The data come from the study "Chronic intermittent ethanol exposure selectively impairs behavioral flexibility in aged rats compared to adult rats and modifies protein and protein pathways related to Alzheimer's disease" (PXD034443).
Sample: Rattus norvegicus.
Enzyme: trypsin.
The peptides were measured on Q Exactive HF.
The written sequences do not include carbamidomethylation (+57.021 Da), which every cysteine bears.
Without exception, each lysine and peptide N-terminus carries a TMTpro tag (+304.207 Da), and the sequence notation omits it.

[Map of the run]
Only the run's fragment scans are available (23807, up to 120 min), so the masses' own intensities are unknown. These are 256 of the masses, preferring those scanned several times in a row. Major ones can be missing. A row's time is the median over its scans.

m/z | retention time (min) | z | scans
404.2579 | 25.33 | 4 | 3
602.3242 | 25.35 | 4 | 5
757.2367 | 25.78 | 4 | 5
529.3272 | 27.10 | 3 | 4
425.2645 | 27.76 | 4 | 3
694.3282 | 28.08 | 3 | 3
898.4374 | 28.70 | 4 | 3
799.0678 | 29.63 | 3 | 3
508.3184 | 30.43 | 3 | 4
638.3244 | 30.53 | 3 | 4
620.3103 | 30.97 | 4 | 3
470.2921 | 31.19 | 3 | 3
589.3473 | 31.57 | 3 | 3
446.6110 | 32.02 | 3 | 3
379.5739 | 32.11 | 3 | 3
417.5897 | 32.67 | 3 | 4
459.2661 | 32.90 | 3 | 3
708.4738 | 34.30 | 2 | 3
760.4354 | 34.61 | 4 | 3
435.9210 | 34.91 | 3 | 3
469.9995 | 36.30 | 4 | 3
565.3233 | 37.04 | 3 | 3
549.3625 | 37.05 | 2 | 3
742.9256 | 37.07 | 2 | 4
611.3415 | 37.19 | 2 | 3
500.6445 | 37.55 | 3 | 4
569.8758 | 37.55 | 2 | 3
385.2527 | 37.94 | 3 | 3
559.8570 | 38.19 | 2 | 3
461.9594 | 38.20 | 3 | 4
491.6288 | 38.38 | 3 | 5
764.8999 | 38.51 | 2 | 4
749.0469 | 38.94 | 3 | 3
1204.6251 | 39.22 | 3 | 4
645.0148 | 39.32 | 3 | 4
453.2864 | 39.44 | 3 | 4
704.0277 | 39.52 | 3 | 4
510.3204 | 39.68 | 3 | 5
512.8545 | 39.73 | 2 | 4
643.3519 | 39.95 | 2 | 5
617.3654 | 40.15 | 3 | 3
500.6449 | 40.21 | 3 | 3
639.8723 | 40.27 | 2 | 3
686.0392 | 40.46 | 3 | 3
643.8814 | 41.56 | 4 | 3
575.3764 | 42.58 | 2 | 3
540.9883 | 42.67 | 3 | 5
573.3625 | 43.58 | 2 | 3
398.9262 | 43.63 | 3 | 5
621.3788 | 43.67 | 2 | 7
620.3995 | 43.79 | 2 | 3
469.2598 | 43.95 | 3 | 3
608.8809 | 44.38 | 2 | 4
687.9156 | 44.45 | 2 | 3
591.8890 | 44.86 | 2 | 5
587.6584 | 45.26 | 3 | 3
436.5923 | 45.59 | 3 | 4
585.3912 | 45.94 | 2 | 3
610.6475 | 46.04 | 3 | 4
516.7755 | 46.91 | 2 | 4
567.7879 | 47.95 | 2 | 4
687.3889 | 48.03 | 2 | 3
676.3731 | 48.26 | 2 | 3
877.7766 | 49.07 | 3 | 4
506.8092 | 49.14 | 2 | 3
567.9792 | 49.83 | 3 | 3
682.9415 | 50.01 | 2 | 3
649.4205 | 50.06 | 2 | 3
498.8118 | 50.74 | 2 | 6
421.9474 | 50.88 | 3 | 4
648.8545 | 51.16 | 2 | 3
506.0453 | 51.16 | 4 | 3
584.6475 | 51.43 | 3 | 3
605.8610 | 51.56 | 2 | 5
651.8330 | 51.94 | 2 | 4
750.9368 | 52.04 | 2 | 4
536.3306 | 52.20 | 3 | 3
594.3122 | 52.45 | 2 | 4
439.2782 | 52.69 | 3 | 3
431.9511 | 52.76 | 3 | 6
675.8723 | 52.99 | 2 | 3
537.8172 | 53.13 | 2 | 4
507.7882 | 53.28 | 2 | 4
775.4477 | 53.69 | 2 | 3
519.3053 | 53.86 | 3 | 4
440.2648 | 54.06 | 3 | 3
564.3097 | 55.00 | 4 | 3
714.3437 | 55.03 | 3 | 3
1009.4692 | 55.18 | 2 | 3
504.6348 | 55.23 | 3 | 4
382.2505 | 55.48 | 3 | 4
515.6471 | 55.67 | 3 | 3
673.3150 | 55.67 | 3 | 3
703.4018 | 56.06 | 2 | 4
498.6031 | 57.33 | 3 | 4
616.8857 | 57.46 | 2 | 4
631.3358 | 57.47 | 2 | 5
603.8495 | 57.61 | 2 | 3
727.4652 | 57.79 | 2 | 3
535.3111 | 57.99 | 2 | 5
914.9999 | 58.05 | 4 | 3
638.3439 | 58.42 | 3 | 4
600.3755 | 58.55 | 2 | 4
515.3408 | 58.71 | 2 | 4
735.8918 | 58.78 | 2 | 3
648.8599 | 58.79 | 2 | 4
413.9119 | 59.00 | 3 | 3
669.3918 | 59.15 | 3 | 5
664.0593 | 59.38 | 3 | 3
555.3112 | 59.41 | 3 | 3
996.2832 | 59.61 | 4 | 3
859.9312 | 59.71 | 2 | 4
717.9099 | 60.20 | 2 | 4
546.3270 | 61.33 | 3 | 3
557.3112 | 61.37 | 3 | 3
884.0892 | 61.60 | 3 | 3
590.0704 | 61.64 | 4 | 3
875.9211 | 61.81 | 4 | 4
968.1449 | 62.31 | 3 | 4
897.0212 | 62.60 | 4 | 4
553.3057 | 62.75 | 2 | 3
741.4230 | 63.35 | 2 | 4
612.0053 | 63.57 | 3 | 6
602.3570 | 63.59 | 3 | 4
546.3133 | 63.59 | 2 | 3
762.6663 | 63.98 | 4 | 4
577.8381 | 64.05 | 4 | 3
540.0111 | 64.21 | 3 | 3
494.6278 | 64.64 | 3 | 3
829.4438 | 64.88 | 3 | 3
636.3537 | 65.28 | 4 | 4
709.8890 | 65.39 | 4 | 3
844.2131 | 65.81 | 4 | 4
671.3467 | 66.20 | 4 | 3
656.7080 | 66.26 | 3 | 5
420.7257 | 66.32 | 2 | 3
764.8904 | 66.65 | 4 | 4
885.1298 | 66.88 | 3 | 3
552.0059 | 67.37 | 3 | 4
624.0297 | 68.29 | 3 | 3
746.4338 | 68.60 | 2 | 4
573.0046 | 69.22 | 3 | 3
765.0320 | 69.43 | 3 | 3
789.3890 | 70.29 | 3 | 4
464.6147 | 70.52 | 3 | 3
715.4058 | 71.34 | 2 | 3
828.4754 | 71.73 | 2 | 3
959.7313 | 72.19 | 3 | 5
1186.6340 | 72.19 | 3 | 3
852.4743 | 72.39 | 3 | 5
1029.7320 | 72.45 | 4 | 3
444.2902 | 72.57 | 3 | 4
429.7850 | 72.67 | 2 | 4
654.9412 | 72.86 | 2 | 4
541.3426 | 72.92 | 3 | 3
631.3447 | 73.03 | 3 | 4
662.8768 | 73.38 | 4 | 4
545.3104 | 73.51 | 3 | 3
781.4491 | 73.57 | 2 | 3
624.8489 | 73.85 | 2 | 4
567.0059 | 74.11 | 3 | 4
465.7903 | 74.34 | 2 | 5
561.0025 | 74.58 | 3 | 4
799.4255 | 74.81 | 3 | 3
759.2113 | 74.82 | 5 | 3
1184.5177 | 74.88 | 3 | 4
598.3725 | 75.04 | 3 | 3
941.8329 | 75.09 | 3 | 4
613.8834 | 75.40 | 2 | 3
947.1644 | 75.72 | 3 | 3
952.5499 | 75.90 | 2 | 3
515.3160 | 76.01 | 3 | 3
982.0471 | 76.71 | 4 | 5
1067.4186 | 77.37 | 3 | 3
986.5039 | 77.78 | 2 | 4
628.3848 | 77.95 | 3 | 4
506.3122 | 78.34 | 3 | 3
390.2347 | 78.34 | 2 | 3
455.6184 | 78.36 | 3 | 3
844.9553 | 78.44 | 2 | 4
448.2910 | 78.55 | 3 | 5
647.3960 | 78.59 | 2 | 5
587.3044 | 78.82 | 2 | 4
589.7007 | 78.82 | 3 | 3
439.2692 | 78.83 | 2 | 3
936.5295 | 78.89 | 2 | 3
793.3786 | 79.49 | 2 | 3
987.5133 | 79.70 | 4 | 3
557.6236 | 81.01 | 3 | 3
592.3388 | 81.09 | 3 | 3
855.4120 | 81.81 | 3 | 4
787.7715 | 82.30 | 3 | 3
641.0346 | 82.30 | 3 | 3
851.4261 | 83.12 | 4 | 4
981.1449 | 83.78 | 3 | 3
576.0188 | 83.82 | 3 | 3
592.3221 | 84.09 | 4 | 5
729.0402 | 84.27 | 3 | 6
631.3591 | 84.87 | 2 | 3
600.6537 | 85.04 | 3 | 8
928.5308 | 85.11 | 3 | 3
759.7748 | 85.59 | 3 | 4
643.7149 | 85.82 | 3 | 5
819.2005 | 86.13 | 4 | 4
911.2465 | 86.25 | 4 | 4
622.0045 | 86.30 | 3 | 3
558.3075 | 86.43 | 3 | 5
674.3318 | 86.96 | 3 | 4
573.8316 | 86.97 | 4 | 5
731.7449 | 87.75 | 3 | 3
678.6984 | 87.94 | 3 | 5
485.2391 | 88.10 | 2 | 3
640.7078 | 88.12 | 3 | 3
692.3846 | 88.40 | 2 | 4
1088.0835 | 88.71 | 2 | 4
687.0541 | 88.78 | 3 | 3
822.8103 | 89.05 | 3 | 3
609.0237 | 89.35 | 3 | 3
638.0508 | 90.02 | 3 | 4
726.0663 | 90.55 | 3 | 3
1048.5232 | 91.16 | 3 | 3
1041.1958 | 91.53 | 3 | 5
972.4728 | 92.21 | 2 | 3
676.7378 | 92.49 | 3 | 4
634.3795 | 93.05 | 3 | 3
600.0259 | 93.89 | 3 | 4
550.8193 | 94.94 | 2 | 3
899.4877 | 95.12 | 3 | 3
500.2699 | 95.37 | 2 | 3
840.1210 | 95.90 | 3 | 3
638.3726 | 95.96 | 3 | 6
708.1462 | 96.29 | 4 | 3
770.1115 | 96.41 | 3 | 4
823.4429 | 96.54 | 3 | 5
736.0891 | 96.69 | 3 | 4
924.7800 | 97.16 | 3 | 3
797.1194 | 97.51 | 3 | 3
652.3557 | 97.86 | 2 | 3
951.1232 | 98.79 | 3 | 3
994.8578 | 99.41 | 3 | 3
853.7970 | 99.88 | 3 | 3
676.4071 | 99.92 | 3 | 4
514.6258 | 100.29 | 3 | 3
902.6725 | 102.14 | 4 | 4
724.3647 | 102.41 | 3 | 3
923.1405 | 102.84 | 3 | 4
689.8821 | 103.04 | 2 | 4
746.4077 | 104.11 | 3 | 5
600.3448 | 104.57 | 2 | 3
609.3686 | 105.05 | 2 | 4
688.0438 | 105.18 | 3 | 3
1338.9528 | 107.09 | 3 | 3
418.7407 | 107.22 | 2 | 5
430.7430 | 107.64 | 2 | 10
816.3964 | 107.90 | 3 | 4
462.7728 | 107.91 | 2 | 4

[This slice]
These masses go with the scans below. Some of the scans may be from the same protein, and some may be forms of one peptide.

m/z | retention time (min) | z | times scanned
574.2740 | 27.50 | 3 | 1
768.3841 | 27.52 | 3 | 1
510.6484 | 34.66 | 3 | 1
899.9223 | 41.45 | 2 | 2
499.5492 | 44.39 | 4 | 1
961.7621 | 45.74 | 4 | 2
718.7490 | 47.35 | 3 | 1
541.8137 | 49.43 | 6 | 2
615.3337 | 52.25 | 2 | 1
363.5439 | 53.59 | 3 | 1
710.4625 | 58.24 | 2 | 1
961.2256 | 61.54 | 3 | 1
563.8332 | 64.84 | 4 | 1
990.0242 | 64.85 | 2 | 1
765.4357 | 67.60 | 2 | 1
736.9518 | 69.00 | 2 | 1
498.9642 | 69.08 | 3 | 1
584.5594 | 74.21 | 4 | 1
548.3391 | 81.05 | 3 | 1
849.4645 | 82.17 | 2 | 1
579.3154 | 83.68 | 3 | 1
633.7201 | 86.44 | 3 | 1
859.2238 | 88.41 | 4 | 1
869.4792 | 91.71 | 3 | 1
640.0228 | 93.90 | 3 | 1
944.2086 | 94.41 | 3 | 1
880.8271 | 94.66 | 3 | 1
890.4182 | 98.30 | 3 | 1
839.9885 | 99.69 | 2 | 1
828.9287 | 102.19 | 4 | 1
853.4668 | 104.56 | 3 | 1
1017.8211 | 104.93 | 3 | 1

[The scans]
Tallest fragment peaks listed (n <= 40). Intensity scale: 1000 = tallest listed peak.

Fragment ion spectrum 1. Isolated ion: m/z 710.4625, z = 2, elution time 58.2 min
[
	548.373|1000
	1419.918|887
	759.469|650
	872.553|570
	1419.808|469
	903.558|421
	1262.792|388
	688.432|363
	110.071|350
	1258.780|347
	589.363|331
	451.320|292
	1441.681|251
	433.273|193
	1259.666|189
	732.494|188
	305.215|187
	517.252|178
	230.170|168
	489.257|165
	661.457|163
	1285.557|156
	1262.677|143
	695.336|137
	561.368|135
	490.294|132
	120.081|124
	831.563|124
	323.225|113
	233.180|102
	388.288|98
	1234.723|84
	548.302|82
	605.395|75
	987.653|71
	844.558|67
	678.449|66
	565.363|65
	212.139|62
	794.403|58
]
Labelled peaks:
451.320  y(1)
548.373  y(2)
661.457  y(3)
732.494  y(4)
831.563  y(5)
987.653  y(7)
433.273  b(1)
490.294  b(2)
589.363  b(3)
688.432  b(4)
759.469  b(5)
872.553  b(6)
561.368  a(3)
844.558  a(6)
1419.918  precursor
305.215  tag ion
Candidate: QGVVALPK
Match probability: 99%
Source protein: Dymeclin (Dym, B4F766)

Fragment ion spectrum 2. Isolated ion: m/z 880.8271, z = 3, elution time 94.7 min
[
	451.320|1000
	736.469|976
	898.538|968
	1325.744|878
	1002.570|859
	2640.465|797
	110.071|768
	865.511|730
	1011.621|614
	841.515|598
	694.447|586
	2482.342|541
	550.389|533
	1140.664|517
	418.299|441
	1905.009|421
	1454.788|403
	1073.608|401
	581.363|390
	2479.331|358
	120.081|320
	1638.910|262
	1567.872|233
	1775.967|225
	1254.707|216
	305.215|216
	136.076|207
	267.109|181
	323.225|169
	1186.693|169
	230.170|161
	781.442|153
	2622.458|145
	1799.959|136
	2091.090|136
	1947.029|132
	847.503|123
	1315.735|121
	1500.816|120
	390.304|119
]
Labelled peaks:
451.320  y(1)
550.389  y(2)
736.469  y(3)
865.511  y(4)
1002.570  y(5)
1073.608  y(6)
1186.693  y(7)
1315.735  y(8)
1500.816  y(10)
1799.959  y(13)
1947.029  y(14)
418.299  b(1)
581.363  b(2)
694.447  b(3)
841.515  b(4)
898.538  b(5)
1011.621  b(6)
1140.664  b(7)
1254.707  b(8)
1325.744  b(9)
1454.788  b(10)
1567.872  b(11)
1638.910  b(12)
1775.967  b(13)
1905.009  b(14)
2091.090  b(15)
847.503  y(4)-H2O
390.304  a(1)
2640.465  precursor
267.109  int HE
110.071  H immonium
120.081  F immonium
136.076  Y immonium
305.215  tag ion
Candidate: LYLFGLENAELAHEWVK
Match probability: 99%
Source protein: Arf-GAP with Rho-GAP domain, ANK repeat and PH domain-containing protein 1 (Arap1, A0A8I6AQA1)

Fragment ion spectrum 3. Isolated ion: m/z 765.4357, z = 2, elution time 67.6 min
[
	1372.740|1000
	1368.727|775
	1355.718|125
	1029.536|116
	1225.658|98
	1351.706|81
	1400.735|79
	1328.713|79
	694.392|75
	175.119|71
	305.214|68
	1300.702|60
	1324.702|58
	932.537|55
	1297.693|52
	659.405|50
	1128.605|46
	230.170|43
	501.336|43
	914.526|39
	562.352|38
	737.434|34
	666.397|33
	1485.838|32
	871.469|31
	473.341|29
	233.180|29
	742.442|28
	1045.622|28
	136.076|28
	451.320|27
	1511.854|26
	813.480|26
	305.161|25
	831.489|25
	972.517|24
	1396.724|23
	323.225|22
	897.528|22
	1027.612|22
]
Labelled peaks:
175.119  y(1)
871.469  y(7)
972.517  y(8)
1029.536  y(9)
1128.605  y(10)
501.336  b(2)
659.405  b(4)
831.489  b(6)
932.537  b(7)
1045.622  b(8)
305.161  y(2)-NH3
742.442  b(5)-H2O
813.480  b(6)-H2O
914.526  b(7)-H2O
1027.612  b(8)-H2O
473.341  a(2)
136.076  Y immonium
305.214  tag ion
Candidate: PVGTTATLYFR
Match probability: 99%
Source protein: Very-long-chain enoyl-CoA reductase (Tecr, Q64232)

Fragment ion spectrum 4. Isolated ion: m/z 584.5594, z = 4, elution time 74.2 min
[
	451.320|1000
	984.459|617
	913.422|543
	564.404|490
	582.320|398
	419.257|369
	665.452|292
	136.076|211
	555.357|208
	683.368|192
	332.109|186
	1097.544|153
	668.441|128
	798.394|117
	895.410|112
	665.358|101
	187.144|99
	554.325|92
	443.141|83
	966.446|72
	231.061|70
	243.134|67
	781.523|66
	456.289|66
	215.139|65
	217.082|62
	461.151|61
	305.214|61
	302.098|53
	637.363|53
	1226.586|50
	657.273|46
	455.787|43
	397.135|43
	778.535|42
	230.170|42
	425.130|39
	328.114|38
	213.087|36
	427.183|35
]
Labelled peaks:
451.320  y(1)
564.404  y(2)
665.452  y(3)
778.535  y(4)
419.257  b(1)
582.320  b(2)
683.368  b(3)
798.394  b(4)
913.422  b(5)
984.459  b(6)
1097.544  b(7)
1226.586  b(8)
665.358  b(3)-H2O
895.410  b(5)-H2O
966.446  b(6)-H2O
554.325  a(2)
187.144  int LT-CO
215.139  int LT
217.082  int TD
231.061  int DD
243.134  int IE
302.098  int DDA
332.109  int TDD
461.151  int ETDD
136.076  Y immonium
305.214  tag ion
Candidate: NYTDDAIETDDLTIK
Match probability: 99%
Source protein: Proteasome subunit alpha type-7 (Psma7, P48004)

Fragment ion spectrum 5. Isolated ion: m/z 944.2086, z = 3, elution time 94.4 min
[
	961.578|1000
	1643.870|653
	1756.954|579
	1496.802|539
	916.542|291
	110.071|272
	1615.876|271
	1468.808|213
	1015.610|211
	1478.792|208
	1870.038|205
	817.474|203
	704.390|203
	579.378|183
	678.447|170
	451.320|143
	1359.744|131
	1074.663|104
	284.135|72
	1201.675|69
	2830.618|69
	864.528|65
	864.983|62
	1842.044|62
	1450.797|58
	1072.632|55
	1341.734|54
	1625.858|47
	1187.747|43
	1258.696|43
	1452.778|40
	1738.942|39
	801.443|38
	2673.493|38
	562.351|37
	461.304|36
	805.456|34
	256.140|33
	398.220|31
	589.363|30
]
Labelled peaks: nothing assigned
Candidate: unidentified

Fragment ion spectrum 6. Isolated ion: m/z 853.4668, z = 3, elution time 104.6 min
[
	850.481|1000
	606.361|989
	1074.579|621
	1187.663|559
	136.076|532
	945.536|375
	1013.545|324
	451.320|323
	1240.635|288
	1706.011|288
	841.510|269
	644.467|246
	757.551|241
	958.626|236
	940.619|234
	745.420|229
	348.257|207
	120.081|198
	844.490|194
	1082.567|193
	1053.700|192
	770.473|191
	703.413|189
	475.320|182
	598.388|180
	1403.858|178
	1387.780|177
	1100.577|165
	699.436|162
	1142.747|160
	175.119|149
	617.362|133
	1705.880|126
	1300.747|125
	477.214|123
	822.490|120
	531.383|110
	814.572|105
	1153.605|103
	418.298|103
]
Labelled peaks:
175.119  y(1)
617.362  y(5)
745.420  y(6)
844.490  y(7)
945.536  y(8)
1074.579  y(9)
1187.663  y(10)
1300.747  y(11)
1387.780  y(12)
475.320  b(2)
606.361  b(3)
703.413  b(4)
850.481  b(5)
1013.545  b(6)
1100.577  b(7)
1082.567  b(7)-H2O
1153.605  b(8)-H2O
1240.635  b(9)-H2O
822.490  a(5)
120.081  F immonium
136.076  Y immonium
Candidate: VAMPFYSASLIETVQSEIIR
Match probability: 99%
Source protein: Mitochondrial outer membrane protein SLC25A46 (Slc25a46, Q5EB62)

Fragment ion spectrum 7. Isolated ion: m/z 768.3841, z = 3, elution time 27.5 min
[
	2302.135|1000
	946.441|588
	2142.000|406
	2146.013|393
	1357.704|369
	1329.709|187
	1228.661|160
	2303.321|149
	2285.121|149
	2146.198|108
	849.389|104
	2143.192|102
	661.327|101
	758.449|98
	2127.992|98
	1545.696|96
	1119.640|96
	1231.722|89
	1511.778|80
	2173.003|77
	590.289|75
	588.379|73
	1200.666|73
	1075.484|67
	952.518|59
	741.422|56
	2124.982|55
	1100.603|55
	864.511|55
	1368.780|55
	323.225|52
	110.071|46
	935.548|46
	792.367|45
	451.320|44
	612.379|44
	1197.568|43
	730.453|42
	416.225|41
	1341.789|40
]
Labelled peaks:
416.225  y(4)
590.289  y(6)
661.327  y(7)
792.367  y(8)
849.389  y(9)
946.441  y(10)
1075.484  y(11)
1545.696  y(16)
758.449  b(4)
1100.603  b(8)
1228.661  b(9)
1357.704  b(10)
1511.778  b(12)
612.379  b(3)-NH3
741.422  b(4)-NH3
730.453  a(4)
1200.666  a(9)
1329.709  a(10)
Candidate: RPAEPGTSQEPGMASSPSGR
Match probability: 90%
Source protein: ATP binding cassette subfamily A member 2 (Abca2, A0A8I6A5D9)

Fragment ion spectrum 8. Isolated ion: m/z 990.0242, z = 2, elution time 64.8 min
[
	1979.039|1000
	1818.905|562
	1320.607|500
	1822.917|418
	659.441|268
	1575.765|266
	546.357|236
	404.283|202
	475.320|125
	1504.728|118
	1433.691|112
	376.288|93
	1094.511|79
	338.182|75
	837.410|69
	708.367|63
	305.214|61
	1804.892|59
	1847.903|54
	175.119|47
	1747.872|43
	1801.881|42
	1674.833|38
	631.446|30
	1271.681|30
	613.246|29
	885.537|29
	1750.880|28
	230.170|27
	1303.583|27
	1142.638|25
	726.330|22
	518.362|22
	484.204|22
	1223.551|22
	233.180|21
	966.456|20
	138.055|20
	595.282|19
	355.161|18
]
Labelled peaks:
175.119  y(1)
338.182  y(2)
595.282  y(4)
708.367  y(5)
837.410  y(6)
966.456  y(7)
1094.511  y(8)
1223.551  y(9)
1320.607  y(10)
1433.691  y(11)
1504.728  y(12)
1575.765  y(13)
404.283  b(1)
475.320  b(2)
546.357  b(3)
659.441  b(4)
885.537  b(6)
1142.638  b(8)
1271.681  b(9)
1303.583  y(10)-NH3
376.288  a(1)
518.362  a(3)
631.446  a(4)
1979.039  precursor
355.161  int PEQ
484.204  int PEQE
613.246  int PEQEE
726.330  int PEQEEL
305.214  tag ion
Candidate: VAALPEQEELQEYR
Match probability: 99%
Source protein: Protein phosphatase 1, regulatory subunit 3G (Ppp1r3g, A0ABK0LMU7)

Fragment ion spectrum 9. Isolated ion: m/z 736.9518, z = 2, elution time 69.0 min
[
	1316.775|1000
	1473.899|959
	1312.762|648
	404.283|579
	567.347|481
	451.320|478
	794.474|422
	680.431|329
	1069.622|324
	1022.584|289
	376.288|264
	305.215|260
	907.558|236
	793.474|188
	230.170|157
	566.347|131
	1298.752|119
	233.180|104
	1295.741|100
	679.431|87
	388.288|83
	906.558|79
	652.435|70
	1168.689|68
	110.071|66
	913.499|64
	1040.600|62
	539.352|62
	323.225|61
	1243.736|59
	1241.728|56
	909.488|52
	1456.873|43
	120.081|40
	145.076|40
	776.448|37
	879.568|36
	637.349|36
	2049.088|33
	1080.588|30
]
Labelled peaks:
451.320  y(1)
566.347  y(2)
679.431  y(3)
793.474  y(4)
906.558  y(5)
1069.622  y(6)
404.283  b(1)
567.347  b(2)
680.431  b(3)
794.474  b(4)
907.558  b(5)
1022.584  b(6)
376.288  a(1)
539.352  a(2)
652.435  a(3)
879.568  a(5)
305.215  tag ion
Candidate: VYINLDK
Match probability: 99%
Source protein: NADH dehydrogenase [ubiquinone] iron-sulfur protein 6, mitochondrial (Ndufs6-ps1, A0ABK0L3Q3)

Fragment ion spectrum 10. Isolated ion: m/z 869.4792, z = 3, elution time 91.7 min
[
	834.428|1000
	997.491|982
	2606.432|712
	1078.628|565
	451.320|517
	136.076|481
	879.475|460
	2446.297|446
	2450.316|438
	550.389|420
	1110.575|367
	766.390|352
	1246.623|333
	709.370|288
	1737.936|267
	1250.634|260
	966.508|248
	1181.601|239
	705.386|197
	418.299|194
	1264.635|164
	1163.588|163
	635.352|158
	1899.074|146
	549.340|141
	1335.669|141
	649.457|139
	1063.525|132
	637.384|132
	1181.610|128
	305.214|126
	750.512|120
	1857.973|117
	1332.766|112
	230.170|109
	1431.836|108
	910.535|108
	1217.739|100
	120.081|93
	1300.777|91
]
Labelled peaks:
451.320  y(1)
550.389  y(2)
649.457  y(3)
750.512  y(4)
910.535  y(5)
1078.628  y(7)
705.386  b(4)
834.428  b(5)
997.491  b(6)
1110.575  b(7)
1181.610  b(8)
1250.634  b(9)-H2O
2606.432  precursor
120.081  F immonium
136.076  Y immonium
305.214  tag ion
Candidate: QSNAEYLASLFPACTVVK
Match probability: 99%
Source protein: Metalloreductase STEAP3 (Steap3, Q5RKL5)

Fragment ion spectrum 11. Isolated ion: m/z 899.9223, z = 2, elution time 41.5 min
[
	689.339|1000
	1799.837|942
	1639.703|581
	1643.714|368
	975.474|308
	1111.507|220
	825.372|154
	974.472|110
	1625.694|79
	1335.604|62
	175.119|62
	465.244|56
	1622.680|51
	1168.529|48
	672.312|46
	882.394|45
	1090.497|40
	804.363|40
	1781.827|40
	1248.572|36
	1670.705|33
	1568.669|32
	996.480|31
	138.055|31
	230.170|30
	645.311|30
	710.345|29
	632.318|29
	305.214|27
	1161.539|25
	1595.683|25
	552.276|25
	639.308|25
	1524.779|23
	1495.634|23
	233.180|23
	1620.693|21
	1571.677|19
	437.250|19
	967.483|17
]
Labelled peaks:
175.119  y(1)
632.318  y(6)
689.339  y(7)
804.363  y(8)
974.472  y(10)
465.244  b(1)
552.276  b(2)
639.308  b(3)
710.345  b(4)
825.372  b(5)
882.394  b(6)
672.312  y(7)-NH3
437.250  a(1)
305.214  tag ion
Candidate: CSSADGLDGPTMGAR
Match probability: 99%
Source protein: Discs, large (Drosophila) homolog-associated protein 3, isoform CRA_b (Dlgap3, A6ISC6)

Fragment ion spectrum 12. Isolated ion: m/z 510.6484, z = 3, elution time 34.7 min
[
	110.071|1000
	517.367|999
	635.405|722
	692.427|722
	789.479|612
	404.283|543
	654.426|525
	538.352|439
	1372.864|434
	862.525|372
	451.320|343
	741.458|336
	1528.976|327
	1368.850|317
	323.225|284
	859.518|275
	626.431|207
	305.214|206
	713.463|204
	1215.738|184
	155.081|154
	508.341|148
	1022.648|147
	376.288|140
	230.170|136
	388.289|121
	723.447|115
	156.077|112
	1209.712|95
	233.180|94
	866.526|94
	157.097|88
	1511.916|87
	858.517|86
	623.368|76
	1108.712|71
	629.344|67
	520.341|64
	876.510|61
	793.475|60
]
Labelled peaks:
451.320  y(1)
538.352  y(2)
635.405  y(3)
692.427  y(4)
789.479  y(5)
876.510  y(6)
404.283  b(1)
517.367  b(2)
654.426  b(3)
741.458  b(4)
520.341  y(2)-H2O
723.447  b(4)-H2O
376.288  a(1)
626.431  a(3)
713.463  a(4)
155.081  int PG
110.071  H immonium
305.214  tag ion
Candidate: VLHSPGPSK
Match probability: 99%
Source protein: KIAA1671 homolog (Kiaa1671, A0A0G2JZ88)

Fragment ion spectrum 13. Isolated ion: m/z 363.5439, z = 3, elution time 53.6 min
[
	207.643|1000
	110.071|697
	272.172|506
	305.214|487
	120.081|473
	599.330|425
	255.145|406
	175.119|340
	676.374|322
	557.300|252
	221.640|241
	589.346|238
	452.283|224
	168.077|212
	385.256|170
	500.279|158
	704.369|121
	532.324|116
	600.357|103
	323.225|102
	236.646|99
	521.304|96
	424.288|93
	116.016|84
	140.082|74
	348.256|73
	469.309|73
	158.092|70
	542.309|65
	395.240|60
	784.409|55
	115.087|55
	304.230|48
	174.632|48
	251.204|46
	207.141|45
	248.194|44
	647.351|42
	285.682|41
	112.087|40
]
Labelled peaks:
175.119  y(1)
272.172  y(2)
385.256  y(3)
236.646  y(4)(2+)
221.640  b(1)(2+)
158.092  y(1)-NH3
255.145  y(2)-NH3
110.071  H immonium
112.087  R-NH3 immonium
305.214  tag ion
Candidate: HSSSLPR at M+1
Match probability: 98%
Source protein: Adenomatous polyposis coli protein (Apc, P70478)

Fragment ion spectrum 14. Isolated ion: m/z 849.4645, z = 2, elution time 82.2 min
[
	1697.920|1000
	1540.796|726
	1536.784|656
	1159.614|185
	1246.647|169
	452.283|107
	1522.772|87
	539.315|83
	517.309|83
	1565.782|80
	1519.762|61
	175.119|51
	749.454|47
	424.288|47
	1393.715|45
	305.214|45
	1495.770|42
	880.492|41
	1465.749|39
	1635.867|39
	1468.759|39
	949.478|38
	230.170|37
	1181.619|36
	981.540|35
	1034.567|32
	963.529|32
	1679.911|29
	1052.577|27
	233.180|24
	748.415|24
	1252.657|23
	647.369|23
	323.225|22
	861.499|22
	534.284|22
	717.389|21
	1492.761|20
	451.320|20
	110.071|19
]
Labelled peaks:
175.119  y(1)
517.309  y(5)
717.389  y(7)
949.478  y(9)
1159.614  y(11)
1246.647  y(12)
452.283  b(1)
539.315  b(2)
749.454  b(4)
880.492  b(5)
981.540  b(6)
1052.577  b(7)
1181.619  b(8)
1252.657  b(9)
963.529  b(6)-H2O
1034.567  b(7)-H2O
424.288  a(1)
1697.920  precursor
305.214  tag ion
Candidate: FSPLMTAEALGTR
Match probability: 99%
Source protein: Pyridoxal-dependent decarboxylase domain-containing protein 1 (Pdxdc1, A0A1W2Q6L1)

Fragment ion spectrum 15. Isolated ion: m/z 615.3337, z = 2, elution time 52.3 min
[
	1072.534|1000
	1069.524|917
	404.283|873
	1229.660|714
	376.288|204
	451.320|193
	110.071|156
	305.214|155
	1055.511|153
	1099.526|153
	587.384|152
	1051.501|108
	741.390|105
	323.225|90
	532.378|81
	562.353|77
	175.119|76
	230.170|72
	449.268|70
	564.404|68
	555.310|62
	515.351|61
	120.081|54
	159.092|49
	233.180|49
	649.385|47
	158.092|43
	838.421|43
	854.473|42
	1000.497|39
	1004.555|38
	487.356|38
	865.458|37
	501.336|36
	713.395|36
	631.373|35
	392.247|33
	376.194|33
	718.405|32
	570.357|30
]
Labelled peaks:
175.119  y(1)
376.194  y(4)
838.421  y(7)
392.247  b(1)
555.310  b(2)
741.390  b(3)
854.473  b(4)
158.092  y(1)-NH3
713.395  a(3)
1229.660  precursor
159.092  W immonium
305.214  tag ion
Candidate: SYWLGSGR
Match probability: 90%
Source protein: ATP binding cassette subfamily A member 2 (Abca2, A0A8I6A5D9)

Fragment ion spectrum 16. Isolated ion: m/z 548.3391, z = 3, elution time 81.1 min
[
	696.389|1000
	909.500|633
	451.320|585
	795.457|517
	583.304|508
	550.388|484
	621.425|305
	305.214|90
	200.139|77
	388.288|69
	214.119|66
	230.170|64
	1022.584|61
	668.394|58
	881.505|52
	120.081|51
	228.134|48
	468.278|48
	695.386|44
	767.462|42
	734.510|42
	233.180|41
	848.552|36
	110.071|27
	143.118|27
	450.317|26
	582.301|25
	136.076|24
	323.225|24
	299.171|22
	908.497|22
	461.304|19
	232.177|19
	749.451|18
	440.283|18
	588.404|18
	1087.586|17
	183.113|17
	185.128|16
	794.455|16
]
Labelled peaks:
451.320  y(1)
550.388  y(2)
621.425  y(3)
734.510  y(4)
848.552  y(5)
468.278  b(1)
583.304  b(2)
696.389  b(3)
795.457  b(4)
909.500  b(5)
1022.584  b(6)
440.283  a(1)
668.394  a(3)
767.462  a(4)
881.505  a(5)
185.128  int LA
200.139  int NL-CO
214.119  int VN
228.134  int NL
299.171  int NLA
136.076  Y immonium
305.214  tag ion
Candidate: YDLVNLAVK
Match probability: 99%
Source protein: Metalloreductase STEAP3 (Steap3, Q5RKL5)

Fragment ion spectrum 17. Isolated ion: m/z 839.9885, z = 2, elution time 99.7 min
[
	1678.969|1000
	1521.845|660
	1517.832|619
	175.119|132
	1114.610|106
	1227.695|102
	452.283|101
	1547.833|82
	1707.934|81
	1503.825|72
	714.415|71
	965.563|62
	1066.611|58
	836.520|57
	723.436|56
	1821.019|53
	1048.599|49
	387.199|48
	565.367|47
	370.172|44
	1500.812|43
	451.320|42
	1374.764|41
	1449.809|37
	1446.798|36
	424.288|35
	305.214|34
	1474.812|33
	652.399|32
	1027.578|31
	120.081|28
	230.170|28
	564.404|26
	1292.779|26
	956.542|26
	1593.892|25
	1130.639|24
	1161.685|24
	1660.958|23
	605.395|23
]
Labelled peaks:
175.119  y(1)
387.199  y(3)
714.415  y(6)
956.542  y(8)
1027.578  y(9)
1114.610  y(10)
1227.695  y(11)
452.283  b(1)
565.367  b(2)
652.399  b(3)
723.436  b(4)
836.520  b(5)
965.563  b(6)
1066.611  b(7)
1292.779  b(9)
370.172  y(3)-NH3
1048.599  b(7)-H2O
1161.685  b(8)-H2O
424.288  a(1)
1678.969  precursor
120.081  F immonium
305.214  tag ion
Candidate: FISALETILPDR
Match probability: 99%
Source protein: Ral GTPase-activating protein subunit beta (Ralgapb, P86410)

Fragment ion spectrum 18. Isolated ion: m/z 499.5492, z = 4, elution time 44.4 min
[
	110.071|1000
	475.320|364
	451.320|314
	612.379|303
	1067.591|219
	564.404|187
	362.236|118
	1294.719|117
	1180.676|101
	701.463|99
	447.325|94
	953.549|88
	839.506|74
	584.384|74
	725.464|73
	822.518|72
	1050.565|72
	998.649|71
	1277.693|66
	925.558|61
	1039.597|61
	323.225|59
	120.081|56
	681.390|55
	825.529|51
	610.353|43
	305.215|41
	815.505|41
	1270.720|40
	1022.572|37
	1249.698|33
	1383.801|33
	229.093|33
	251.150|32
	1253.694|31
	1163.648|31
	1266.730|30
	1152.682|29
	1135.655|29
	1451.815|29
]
Labelled peaks:
451.320  y(1)
564.404  y(2)
701.463  y(3)
815.505  y(4)
1270.720  y(8)
1383.801  y(9)
362.236  b(1)
475.320  b(2)
612.379  b(3)
725.464  b(4)
839.506  b(5)
953.549  b(6)
1067.591  b(7)
1180.676  b(8)
1294.719  b(9)
1253.694  y(8)-NH3
1050.565  b(7)-NH3
1163.648  b(8)-NH3
1277.693  b(9)-NH3
447.325  a(2)
584.384  a(3)
925.558  a(6)
1039.597  a(7)
1152.682  a(8)
1266.730  a(9)
229.093  int NN
251.150  int IH
110.071  H immonium
305.215  tag ion
Candidate: GIHLNNNLNHLK
Match probability: 99%
Source protein: ubiquitinyl hydrolase 1 (Usp31, D3ZU27)

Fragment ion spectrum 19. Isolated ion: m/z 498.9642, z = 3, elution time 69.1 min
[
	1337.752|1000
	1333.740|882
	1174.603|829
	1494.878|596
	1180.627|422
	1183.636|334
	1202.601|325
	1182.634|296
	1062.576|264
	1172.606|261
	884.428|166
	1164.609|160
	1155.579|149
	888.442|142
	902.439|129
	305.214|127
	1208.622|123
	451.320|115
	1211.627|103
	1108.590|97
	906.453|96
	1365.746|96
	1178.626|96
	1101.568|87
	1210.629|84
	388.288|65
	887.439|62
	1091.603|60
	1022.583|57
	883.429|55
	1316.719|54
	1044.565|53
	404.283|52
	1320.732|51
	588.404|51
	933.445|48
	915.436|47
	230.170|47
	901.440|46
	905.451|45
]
Labelled peaks: nothing assigned
Candidate: unidentified

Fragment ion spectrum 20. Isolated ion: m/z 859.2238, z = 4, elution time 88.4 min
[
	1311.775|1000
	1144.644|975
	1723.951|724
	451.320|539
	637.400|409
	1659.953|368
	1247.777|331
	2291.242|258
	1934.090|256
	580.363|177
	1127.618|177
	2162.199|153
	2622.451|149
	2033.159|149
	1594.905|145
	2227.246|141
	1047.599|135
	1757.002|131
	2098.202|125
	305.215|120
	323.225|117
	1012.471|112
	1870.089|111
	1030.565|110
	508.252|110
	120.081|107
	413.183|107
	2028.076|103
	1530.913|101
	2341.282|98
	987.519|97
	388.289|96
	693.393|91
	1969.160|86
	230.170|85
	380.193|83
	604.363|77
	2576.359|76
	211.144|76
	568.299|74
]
Labelled peaks: nothing assigned
Candidate: no reliable match

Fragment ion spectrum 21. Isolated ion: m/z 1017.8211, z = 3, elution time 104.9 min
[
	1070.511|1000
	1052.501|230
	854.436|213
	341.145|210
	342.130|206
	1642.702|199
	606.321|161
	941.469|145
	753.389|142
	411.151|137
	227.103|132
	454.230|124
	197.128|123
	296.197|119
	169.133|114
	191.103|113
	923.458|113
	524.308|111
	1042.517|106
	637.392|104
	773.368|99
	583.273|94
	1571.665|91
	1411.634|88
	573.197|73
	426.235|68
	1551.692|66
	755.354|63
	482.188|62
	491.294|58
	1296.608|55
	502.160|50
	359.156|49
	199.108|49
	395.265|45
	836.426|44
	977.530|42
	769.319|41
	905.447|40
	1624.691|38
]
Labelled peaks:
191.103  y(2)
773.368  y(7)
491.294  b(1)
606.321  b(2)
753.389  b(3)
854.436  b(4)
941.469  b(5)
1070.511  b(6)
1296.608  b(8)
1411.634  b(9)
1571.665  b(10)
1642.702  b(11)
755.354  y(7)-H2O
836.426  b(4)-H2O
923.458  b(5)-H2O
1052.501  b(6)-H2O
1624.691  b(11)-H2O
1042.517  a(6)
169.133  int PV-CO
197.128  int PV
199.108  int EP-CO
227.103  int EP
296.197  int PVV
341.145  int PEN
342.130  int PED
395.265  int PVVV
454.230  int LPEN
502.160  int PEDC
524.308  int PVVVE
573.197  int PEDCA
583.273  int PENIE
637.392  int PVVVEL
Candidate: WDFTSEPEDCAPVVVELPENIETA
Match probability: 99%
Source protein: Protein AAR2 homolog (Aar2, A0A0G2K0P7)

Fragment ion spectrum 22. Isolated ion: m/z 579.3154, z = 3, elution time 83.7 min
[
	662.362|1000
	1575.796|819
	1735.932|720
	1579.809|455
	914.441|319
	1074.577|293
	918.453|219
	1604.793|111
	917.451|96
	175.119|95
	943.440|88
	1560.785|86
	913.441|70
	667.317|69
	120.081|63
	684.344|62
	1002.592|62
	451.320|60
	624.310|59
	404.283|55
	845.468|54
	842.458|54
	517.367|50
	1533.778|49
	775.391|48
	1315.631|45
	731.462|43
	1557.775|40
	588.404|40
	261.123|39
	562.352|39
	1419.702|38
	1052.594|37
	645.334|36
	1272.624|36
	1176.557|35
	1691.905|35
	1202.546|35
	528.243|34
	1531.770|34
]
Labelled peaks:
175.119  y(1)
662.362  y(6)
404.283  b(1)
517.367  b(2)
588.404  b(3)
1074.577  b(7)
645.334  y(6)-NH3
1202.546  y(11)-NH3
1315.631  y(12)-NH3
1735.932  precursor
120.081  F immonium
Candidate: VLATTFDPYLGGR with a sodium ion in place of a proton (+21.982 Da) (unlocalised)
Match probability: 40%
Source protein: Heat shock 70 kDa protein 4L (Hspa4l, F7F2F3), if the peptide is right

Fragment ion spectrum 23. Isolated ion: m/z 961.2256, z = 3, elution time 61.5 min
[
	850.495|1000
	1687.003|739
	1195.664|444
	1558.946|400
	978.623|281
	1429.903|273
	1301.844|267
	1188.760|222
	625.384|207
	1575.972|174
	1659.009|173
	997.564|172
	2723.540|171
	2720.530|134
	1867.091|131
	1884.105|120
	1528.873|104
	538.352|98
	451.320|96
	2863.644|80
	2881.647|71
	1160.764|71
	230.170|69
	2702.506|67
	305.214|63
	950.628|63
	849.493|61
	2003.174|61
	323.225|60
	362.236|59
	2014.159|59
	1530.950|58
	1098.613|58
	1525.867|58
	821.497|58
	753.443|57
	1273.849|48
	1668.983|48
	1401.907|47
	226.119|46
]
Labelled peaks:
451.320  y(1)
538.352  y(2)
625.384  y(3)
753.443  y(4)
850.495  y(5)
997.564  y(6)
1098.613  y(7)
1195.664  y(8)
362.236  b(1)
978.623  b(4)
1188.760  b(6)
1301.844  b(7)
1429.903  b(8)
1558.946  b(9)
1687.003  b(10)
1668.983  b(10)-H2O
1867.091  b(12)-H2O
2014.159  b(13)-H2O
950.628  a(4)
1160.764  a(6)
1273.849  a(7)
1401.907  a(8)
1530.950  a(9)
1659.009  a(10)
2881.647  precursor
226.119  int QP
305.214  tag ion
Candidate: GPSKPLLQEQPTFPQSSK
Match probability: 99%
Source protein: Adenomatous polyposis coli protein (Apc, P70478)

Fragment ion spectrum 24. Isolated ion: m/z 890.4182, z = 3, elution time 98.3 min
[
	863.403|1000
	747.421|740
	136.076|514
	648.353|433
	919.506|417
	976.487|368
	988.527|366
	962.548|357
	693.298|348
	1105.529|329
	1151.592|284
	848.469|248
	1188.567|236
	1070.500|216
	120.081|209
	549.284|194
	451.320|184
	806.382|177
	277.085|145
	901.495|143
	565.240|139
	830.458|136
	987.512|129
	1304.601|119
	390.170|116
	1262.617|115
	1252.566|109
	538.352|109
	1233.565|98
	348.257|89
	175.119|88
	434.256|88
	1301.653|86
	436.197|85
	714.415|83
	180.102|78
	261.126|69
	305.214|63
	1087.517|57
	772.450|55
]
Labelled peaks: nothing assigned
Candidate: unknown

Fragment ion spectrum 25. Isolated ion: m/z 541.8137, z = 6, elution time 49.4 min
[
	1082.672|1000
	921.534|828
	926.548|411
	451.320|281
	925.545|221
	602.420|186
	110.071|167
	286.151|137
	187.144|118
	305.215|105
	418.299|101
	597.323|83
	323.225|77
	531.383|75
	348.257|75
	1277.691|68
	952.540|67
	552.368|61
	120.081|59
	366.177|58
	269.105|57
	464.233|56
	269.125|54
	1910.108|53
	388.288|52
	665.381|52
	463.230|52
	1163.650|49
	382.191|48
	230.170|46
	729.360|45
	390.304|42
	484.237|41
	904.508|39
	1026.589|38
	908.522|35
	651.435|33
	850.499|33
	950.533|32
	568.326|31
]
Labelled peaks:
451.320  y(1)
651.435  y(3)
1026.589  b(3)
1163.650  b(4)
1277.691  b(5)
1910.108  b(8)
110.071  H immonium
120.081  F immonium
305.215  tag ion
Candidate: KCEHNLSKPEFNPTSIK
Match probability: 90%
Source protein: Isoform 2 of Dynactin subunit 4 (Dctn4, Q9QUR2-2) (or a close relative)

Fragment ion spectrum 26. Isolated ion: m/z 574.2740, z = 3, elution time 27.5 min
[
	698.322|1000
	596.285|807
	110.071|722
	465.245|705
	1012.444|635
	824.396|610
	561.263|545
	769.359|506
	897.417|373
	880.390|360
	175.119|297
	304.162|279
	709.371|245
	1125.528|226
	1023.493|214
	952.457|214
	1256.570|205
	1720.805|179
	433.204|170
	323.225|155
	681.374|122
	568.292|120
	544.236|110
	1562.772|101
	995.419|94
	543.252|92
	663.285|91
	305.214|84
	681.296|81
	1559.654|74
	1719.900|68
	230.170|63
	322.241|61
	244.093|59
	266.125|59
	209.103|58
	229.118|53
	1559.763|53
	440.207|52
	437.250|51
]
Labelled peaks:
175.119  y(1)
304.162  y(2)
433.204  y(3)
561.263  y(4)
698.322  y(5)
769.359  y(6)
897.417  y(7)
1012.444  y(8)
1125.528  y(9)
1256.570  y(10)
465.245  b(1)
596.285  b(2)
709.371  b(3)
824.396  b(4)
952.457  b(5)
1023.493  b(6)
543.252  y(4)-H2O
544.236  y(4)-NH3
681.296  y(5)-NH3
880.390  y(7)-NH3
440.207  y(7)-H2O(2+)
995.419  y(8)-NH3
437.250  a(1)
568.292  a(2)
681.374  a(3)
1720.805  precursor
209.103  int AH
229.118  int ID
244.093  int DQ
266.125  int HQ
110.071  H immonium
305.214  tag ion
Candidate: CMIDQAHQEER
Match probability: 99%
Source protein: Eukaryotic translation initiation factor 3 subunit K (Eif3k, A0A8I6AIB7)

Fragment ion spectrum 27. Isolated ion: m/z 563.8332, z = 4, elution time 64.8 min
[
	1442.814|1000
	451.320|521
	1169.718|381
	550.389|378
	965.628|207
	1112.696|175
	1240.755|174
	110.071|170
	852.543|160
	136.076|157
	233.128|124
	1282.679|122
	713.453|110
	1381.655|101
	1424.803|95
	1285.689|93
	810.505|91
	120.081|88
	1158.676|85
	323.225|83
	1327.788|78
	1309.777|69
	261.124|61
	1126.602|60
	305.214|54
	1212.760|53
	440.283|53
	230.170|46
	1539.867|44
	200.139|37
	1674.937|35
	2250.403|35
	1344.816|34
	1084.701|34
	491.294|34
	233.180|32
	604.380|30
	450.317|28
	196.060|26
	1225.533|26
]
Labelled peaks:
451.320  y(1)
550.389  y(2)
713.453  y(3)
810.505  y(4)
852.543  b(2)
965.628  b(3)
1112.696  b(4)
1169.718  b(5)
1240.755  b(6)
1327.788  b(7)
1442.814  b(8)
1539.867  b(9)
1309.777  b(7)-H2O
1424.803  b(8)-H2O
1084.701  a(4)
1212.760  a(6)
233.128  int PY-CO
261.124  int PY
120.081  F immonium
136.076  Y immonium
305.214  tag ion
Candidate: KDIFGASDPYVK
Match probability: 99%
Source protein: HECT-type E3 ubiquitin transferase (Nedd4l, F1LRN8)

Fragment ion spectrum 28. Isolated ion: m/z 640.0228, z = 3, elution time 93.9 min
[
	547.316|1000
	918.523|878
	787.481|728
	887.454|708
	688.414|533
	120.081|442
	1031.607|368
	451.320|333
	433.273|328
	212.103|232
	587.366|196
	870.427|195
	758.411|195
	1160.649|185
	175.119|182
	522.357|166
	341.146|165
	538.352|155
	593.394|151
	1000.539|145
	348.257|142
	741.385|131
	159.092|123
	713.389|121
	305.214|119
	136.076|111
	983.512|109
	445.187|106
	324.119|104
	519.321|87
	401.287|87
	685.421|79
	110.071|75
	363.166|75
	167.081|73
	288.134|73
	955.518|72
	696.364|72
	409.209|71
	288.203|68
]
Labelled peaks:
175.119  y(1)
288.203  y(2)
401.287  y(3)
587.366  y(4)
688.414  y(5)
787.481  y(6)
918.523  y(7)
1031.607  y(8)
1160.649  y(9)
433.273  b(1)
547.316  b(2)
758.411  b(4)
887.454  b(5)
1000.539  b(6)
741.385  b(4)-NH3
870.427  b(5)-NH3
983.512  b(6)-NH3
519.321  a(2)
212.103  int NP
288.134  int TW
341.146  int PNE
159.092  W immonium
305.214  tag ion
Candidate: QNPNELMVTWILR
Match probability: 99%
Source protein: Friend virus susceptibility 1 (Fv1, F1LMA5)

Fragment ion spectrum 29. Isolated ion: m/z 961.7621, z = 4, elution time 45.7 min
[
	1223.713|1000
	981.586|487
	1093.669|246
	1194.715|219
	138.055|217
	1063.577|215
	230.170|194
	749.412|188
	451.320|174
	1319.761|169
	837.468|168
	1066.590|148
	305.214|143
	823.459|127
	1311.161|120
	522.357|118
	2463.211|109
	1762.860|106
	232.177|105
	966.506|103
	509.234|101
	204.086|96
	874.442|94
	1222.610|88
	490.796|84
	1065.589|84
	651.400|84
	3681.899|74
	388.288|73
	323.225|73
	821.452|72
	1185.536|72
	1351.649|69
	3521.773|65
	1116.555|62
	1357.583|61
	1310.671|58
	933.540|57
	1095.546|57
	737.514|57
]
Labelled peaks:
451.320  y(1)
522.357  y(2)
651.400  y(3)
837.468  y(5)
966.506  y(6)
1095.546  y(7)
1311.161  y(18)(2+)
874.442  y(18)(3+)
737.514  b(1)
981.586  b(3)
1223.713  b(5)
509.234  int PPAQD
305.214  tag ion
Candidate: KEDLEPPAQDQEAKEQEEGEEAK
Match probability: 90%
Source protein: Gamma-synuclein (Sncg, Q63544)

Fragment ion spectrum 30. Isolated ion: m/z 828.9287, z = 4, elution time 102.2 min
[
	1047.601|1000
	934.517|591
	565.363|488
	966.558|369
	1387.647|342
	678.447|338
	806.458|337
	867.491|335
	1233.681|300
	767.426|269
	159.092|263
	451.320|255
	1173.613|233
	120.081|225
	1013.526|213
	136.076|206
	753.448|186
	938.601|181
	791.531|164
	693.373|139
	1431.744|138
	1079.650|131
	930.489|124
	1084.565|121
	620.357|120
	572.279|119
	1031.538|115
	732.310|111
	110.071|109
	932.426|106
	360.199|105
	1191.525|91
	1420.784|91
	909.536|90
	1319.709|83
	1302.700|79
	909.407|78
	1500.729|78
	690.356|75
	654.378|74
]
Labelled peaks:
360.199  y(3)
572.279  y(5)
732.310  y(6)
932.426  y(8)
1191.525  y(10)
1387.647  y(12)
1500.729  y(13)
620.357  b(3)
767.426  b(4)
930.489  b(5)
1031.538  b(6)
1173.613  b(8)
1013.526  b(6)-H2O
1084.565  b(7)-H2O
120.081  F immonium
136.076  Y immonium
Candidate: EVSFYTAAPLTSAGILPVMQSLCPDGQR
Match probability: 90%
Source protein: ATP binding cassette subfamily A member 2 (Abca2, A0A8I6A5D9)

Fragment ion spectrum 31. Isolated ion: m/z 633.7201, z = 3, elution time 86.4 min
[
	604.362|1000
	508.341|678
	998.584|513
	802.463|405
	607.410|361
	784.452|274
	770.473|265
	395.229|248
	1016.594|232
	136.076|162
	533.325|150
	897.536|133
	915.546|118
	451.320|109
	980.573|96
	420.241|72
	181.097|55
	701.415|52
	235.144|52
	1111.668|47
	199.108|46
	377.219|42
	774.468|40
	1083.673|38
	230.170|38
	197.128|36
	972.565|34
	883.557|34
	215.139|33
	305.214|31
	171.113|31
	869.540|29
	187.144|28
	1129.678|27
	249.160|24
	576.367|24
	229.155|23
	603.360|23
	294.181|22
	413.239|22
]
Labelled peaks:
451.320  y(1)
508.341  y(2)
607.410  y(3)
770.473  y(4)
883.557  y(5)
420.241  b(1)
533.325  b(2)
604.362  b(3)
701.415  b(4)
802.463  b(5)
915.546  b(6)
1016.594  b(7)
1129.678  b(8)
784.452  b(5)-H2O
897.536  b(6)-H2O
998.584  b(7)-H2O
1111.668  b(8)-H2O
576.367  a(3)
774.468  a(5)
171.113  int PT-CO
181.097  int PT-H2O
187.144  int TL-CO
197.128  int TL-H2O
199.108  int PT
215.139  int TL
413.239  int PTLT
136.076  Y immonium
305.214  tag ion
Candidate: DIAPTLTLYVGK
Match probability: 99%
Source protein: Haptoglobin (Hp, P06866)

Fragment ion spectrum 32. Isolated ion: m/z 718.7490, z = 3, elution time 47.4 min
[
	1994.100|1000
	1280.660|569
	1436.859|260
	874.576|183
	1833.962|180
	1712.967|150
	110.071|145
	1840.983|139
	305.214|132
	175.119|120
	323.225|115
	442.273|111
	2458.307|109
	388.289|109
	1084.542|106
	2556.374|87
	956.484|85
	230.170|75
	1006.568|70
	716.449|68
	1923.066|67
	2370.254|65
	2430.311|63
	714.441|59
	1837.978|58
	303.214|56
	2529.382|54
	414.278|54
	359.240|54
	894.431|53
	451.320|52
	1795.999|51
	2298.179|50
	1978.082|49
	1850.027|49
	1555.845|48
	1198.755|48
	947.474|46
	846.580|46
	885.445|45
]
Labelled peaks:
175.119  y(1)
359.240  y(3)
885.445  y(7)
956.484  y(8)
1084.542  y(9)
1280.660  y(11)
1712.967  y(12)
442.273  b(1)
874.576  b(2)
1198.755  b(5)
1795.999  b(10)
414.278  a(1)
846.580  a(2)
110.071  H immonium
305.214  tag ion
Candidate: HKPVQASYFEALR
Match probability: 99%
Source protein: Diphosphoinositol polyphosphate phosphohydrolase 1 (Nudt3, Q566C7)

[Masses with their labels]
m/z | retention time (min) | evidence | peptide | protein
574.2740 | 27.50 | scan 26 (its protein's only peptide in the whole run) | CMIDQAHQEER | Eif3k (rests on one peptide)
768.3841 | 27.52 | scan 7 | RPAEPGTSQEPGMASSPSGR | Abca2
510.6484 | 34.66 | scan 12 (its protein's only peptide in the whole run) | VLHSPGPSK | KIAA1671 homolog (A0A0G2JZ88) (rests on one peptide)
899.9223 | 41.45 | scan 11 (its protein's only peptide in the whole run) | CSSADGLDGPTMGAR | Dlgap3 (rests on one peptide)
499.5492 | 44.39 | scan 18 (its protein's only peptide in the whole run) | GIHLNNNLNHLK | Usp31 (rests on one peptide)
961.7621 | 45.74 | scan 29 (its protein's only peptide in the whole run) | KEDLEPPAQDQEAKEQEEGEEAK | Sncg (rests on one peptide)
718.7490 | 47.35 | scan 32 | HKPVQASYFEALR | Nudt3
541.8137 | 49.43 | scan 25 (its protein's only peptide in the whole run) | KCEHNLSKPEFNPTSIK | Dctn4 (or a close relative) (rests on one peptide)
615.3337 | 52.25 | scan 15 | SYWLGSGR | Abca2
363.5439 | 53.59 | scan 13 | HSSSLPR at M+1 | Apc
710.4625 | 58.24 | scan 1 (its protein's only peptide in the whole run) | QGVVALPK | Dym (rests on one peptide)
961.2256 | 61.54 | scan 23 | GPSKPLLQEQPTFPQSSK | Apc
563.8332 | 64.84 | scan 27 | KDIFGASDPYVK | Nedd4l
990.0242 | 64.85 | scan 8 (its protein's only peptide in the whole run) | VAALPEQEELQEYR | Ppp1r3g (rests on one peptide)
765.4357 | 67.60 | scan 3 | PVGTTATLYFR | Tecr
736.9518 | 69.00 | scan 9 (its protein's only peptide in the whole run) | VYINLDK | Ndufs6-ps1 (rests on one peptide)
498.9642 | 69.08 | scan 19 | unassigned | -
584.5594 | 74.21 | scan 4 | NYTDDAIETDDLTIK | Psma7
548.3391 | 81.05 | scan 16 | YDLVNLAVK | Steap3
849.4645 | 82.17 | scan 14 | FSPLMTAEALGTR | Pdxdc1
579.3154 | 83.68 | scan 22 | VLATTFDPYLGGR plus a sodium ion in place of a proton (+21.982 Da), site not determined (only a guess) | Hspa4l, if the peptide is right
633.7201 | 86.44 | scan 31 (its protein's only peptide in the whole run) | DIAPTLTLYVGK | Hp (rests on one peptide)
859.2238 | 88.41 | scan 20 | unassigned | -
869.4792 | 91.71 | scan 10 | QSNAEYLASLFPACTVVK | Steap3
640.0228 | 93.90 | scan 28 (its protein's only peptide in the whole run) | QNPNELMVTWILR | Fv1 (rests on one peptide)
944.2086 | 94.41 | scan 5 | unassigned | -
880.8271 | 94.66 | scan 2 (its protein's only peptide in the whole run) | LYLFGLENAELAHEWVK | Arap1 (rests on one peptide)
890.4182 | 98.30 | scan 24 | unassigned | -
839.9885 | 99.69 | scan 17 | FISALETILPDR | Ralgapb
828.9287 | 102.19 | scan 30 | EVSFYTAAPLTSAGILPVMQSLCPDGQR | Abca2
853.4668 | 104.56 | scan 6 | VAMPFYSASLIETVQSEIIR | Slc25a46
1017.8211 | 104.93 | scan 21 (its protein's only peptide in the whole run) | WDFTSEPEDCAPVVVELPENIETA | Aar2 (rests on one peptide)

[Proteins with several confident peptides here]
- Scans 7, 15 and 30: 3 peptides of ATP binding cassette subfamily A member 2 (Abca2, A0A8I6A5D9). These scans cover residues 53-80, 935-942 and 1224-1243 of its 2435 residues.
- Scans 10 and 16: 2 peptides of Metalloreductase STEAP3 (Steap3, Q5RKL5). These scans cover residues 127-144 and 331-339 of its 488 residues.
- Scans 13 and 23: 2 peptides of Adenomatous polyposis coli protein (Apc, P70478). These scans cover residues 1919-1936 and 2554-2560 of its 2842 residues.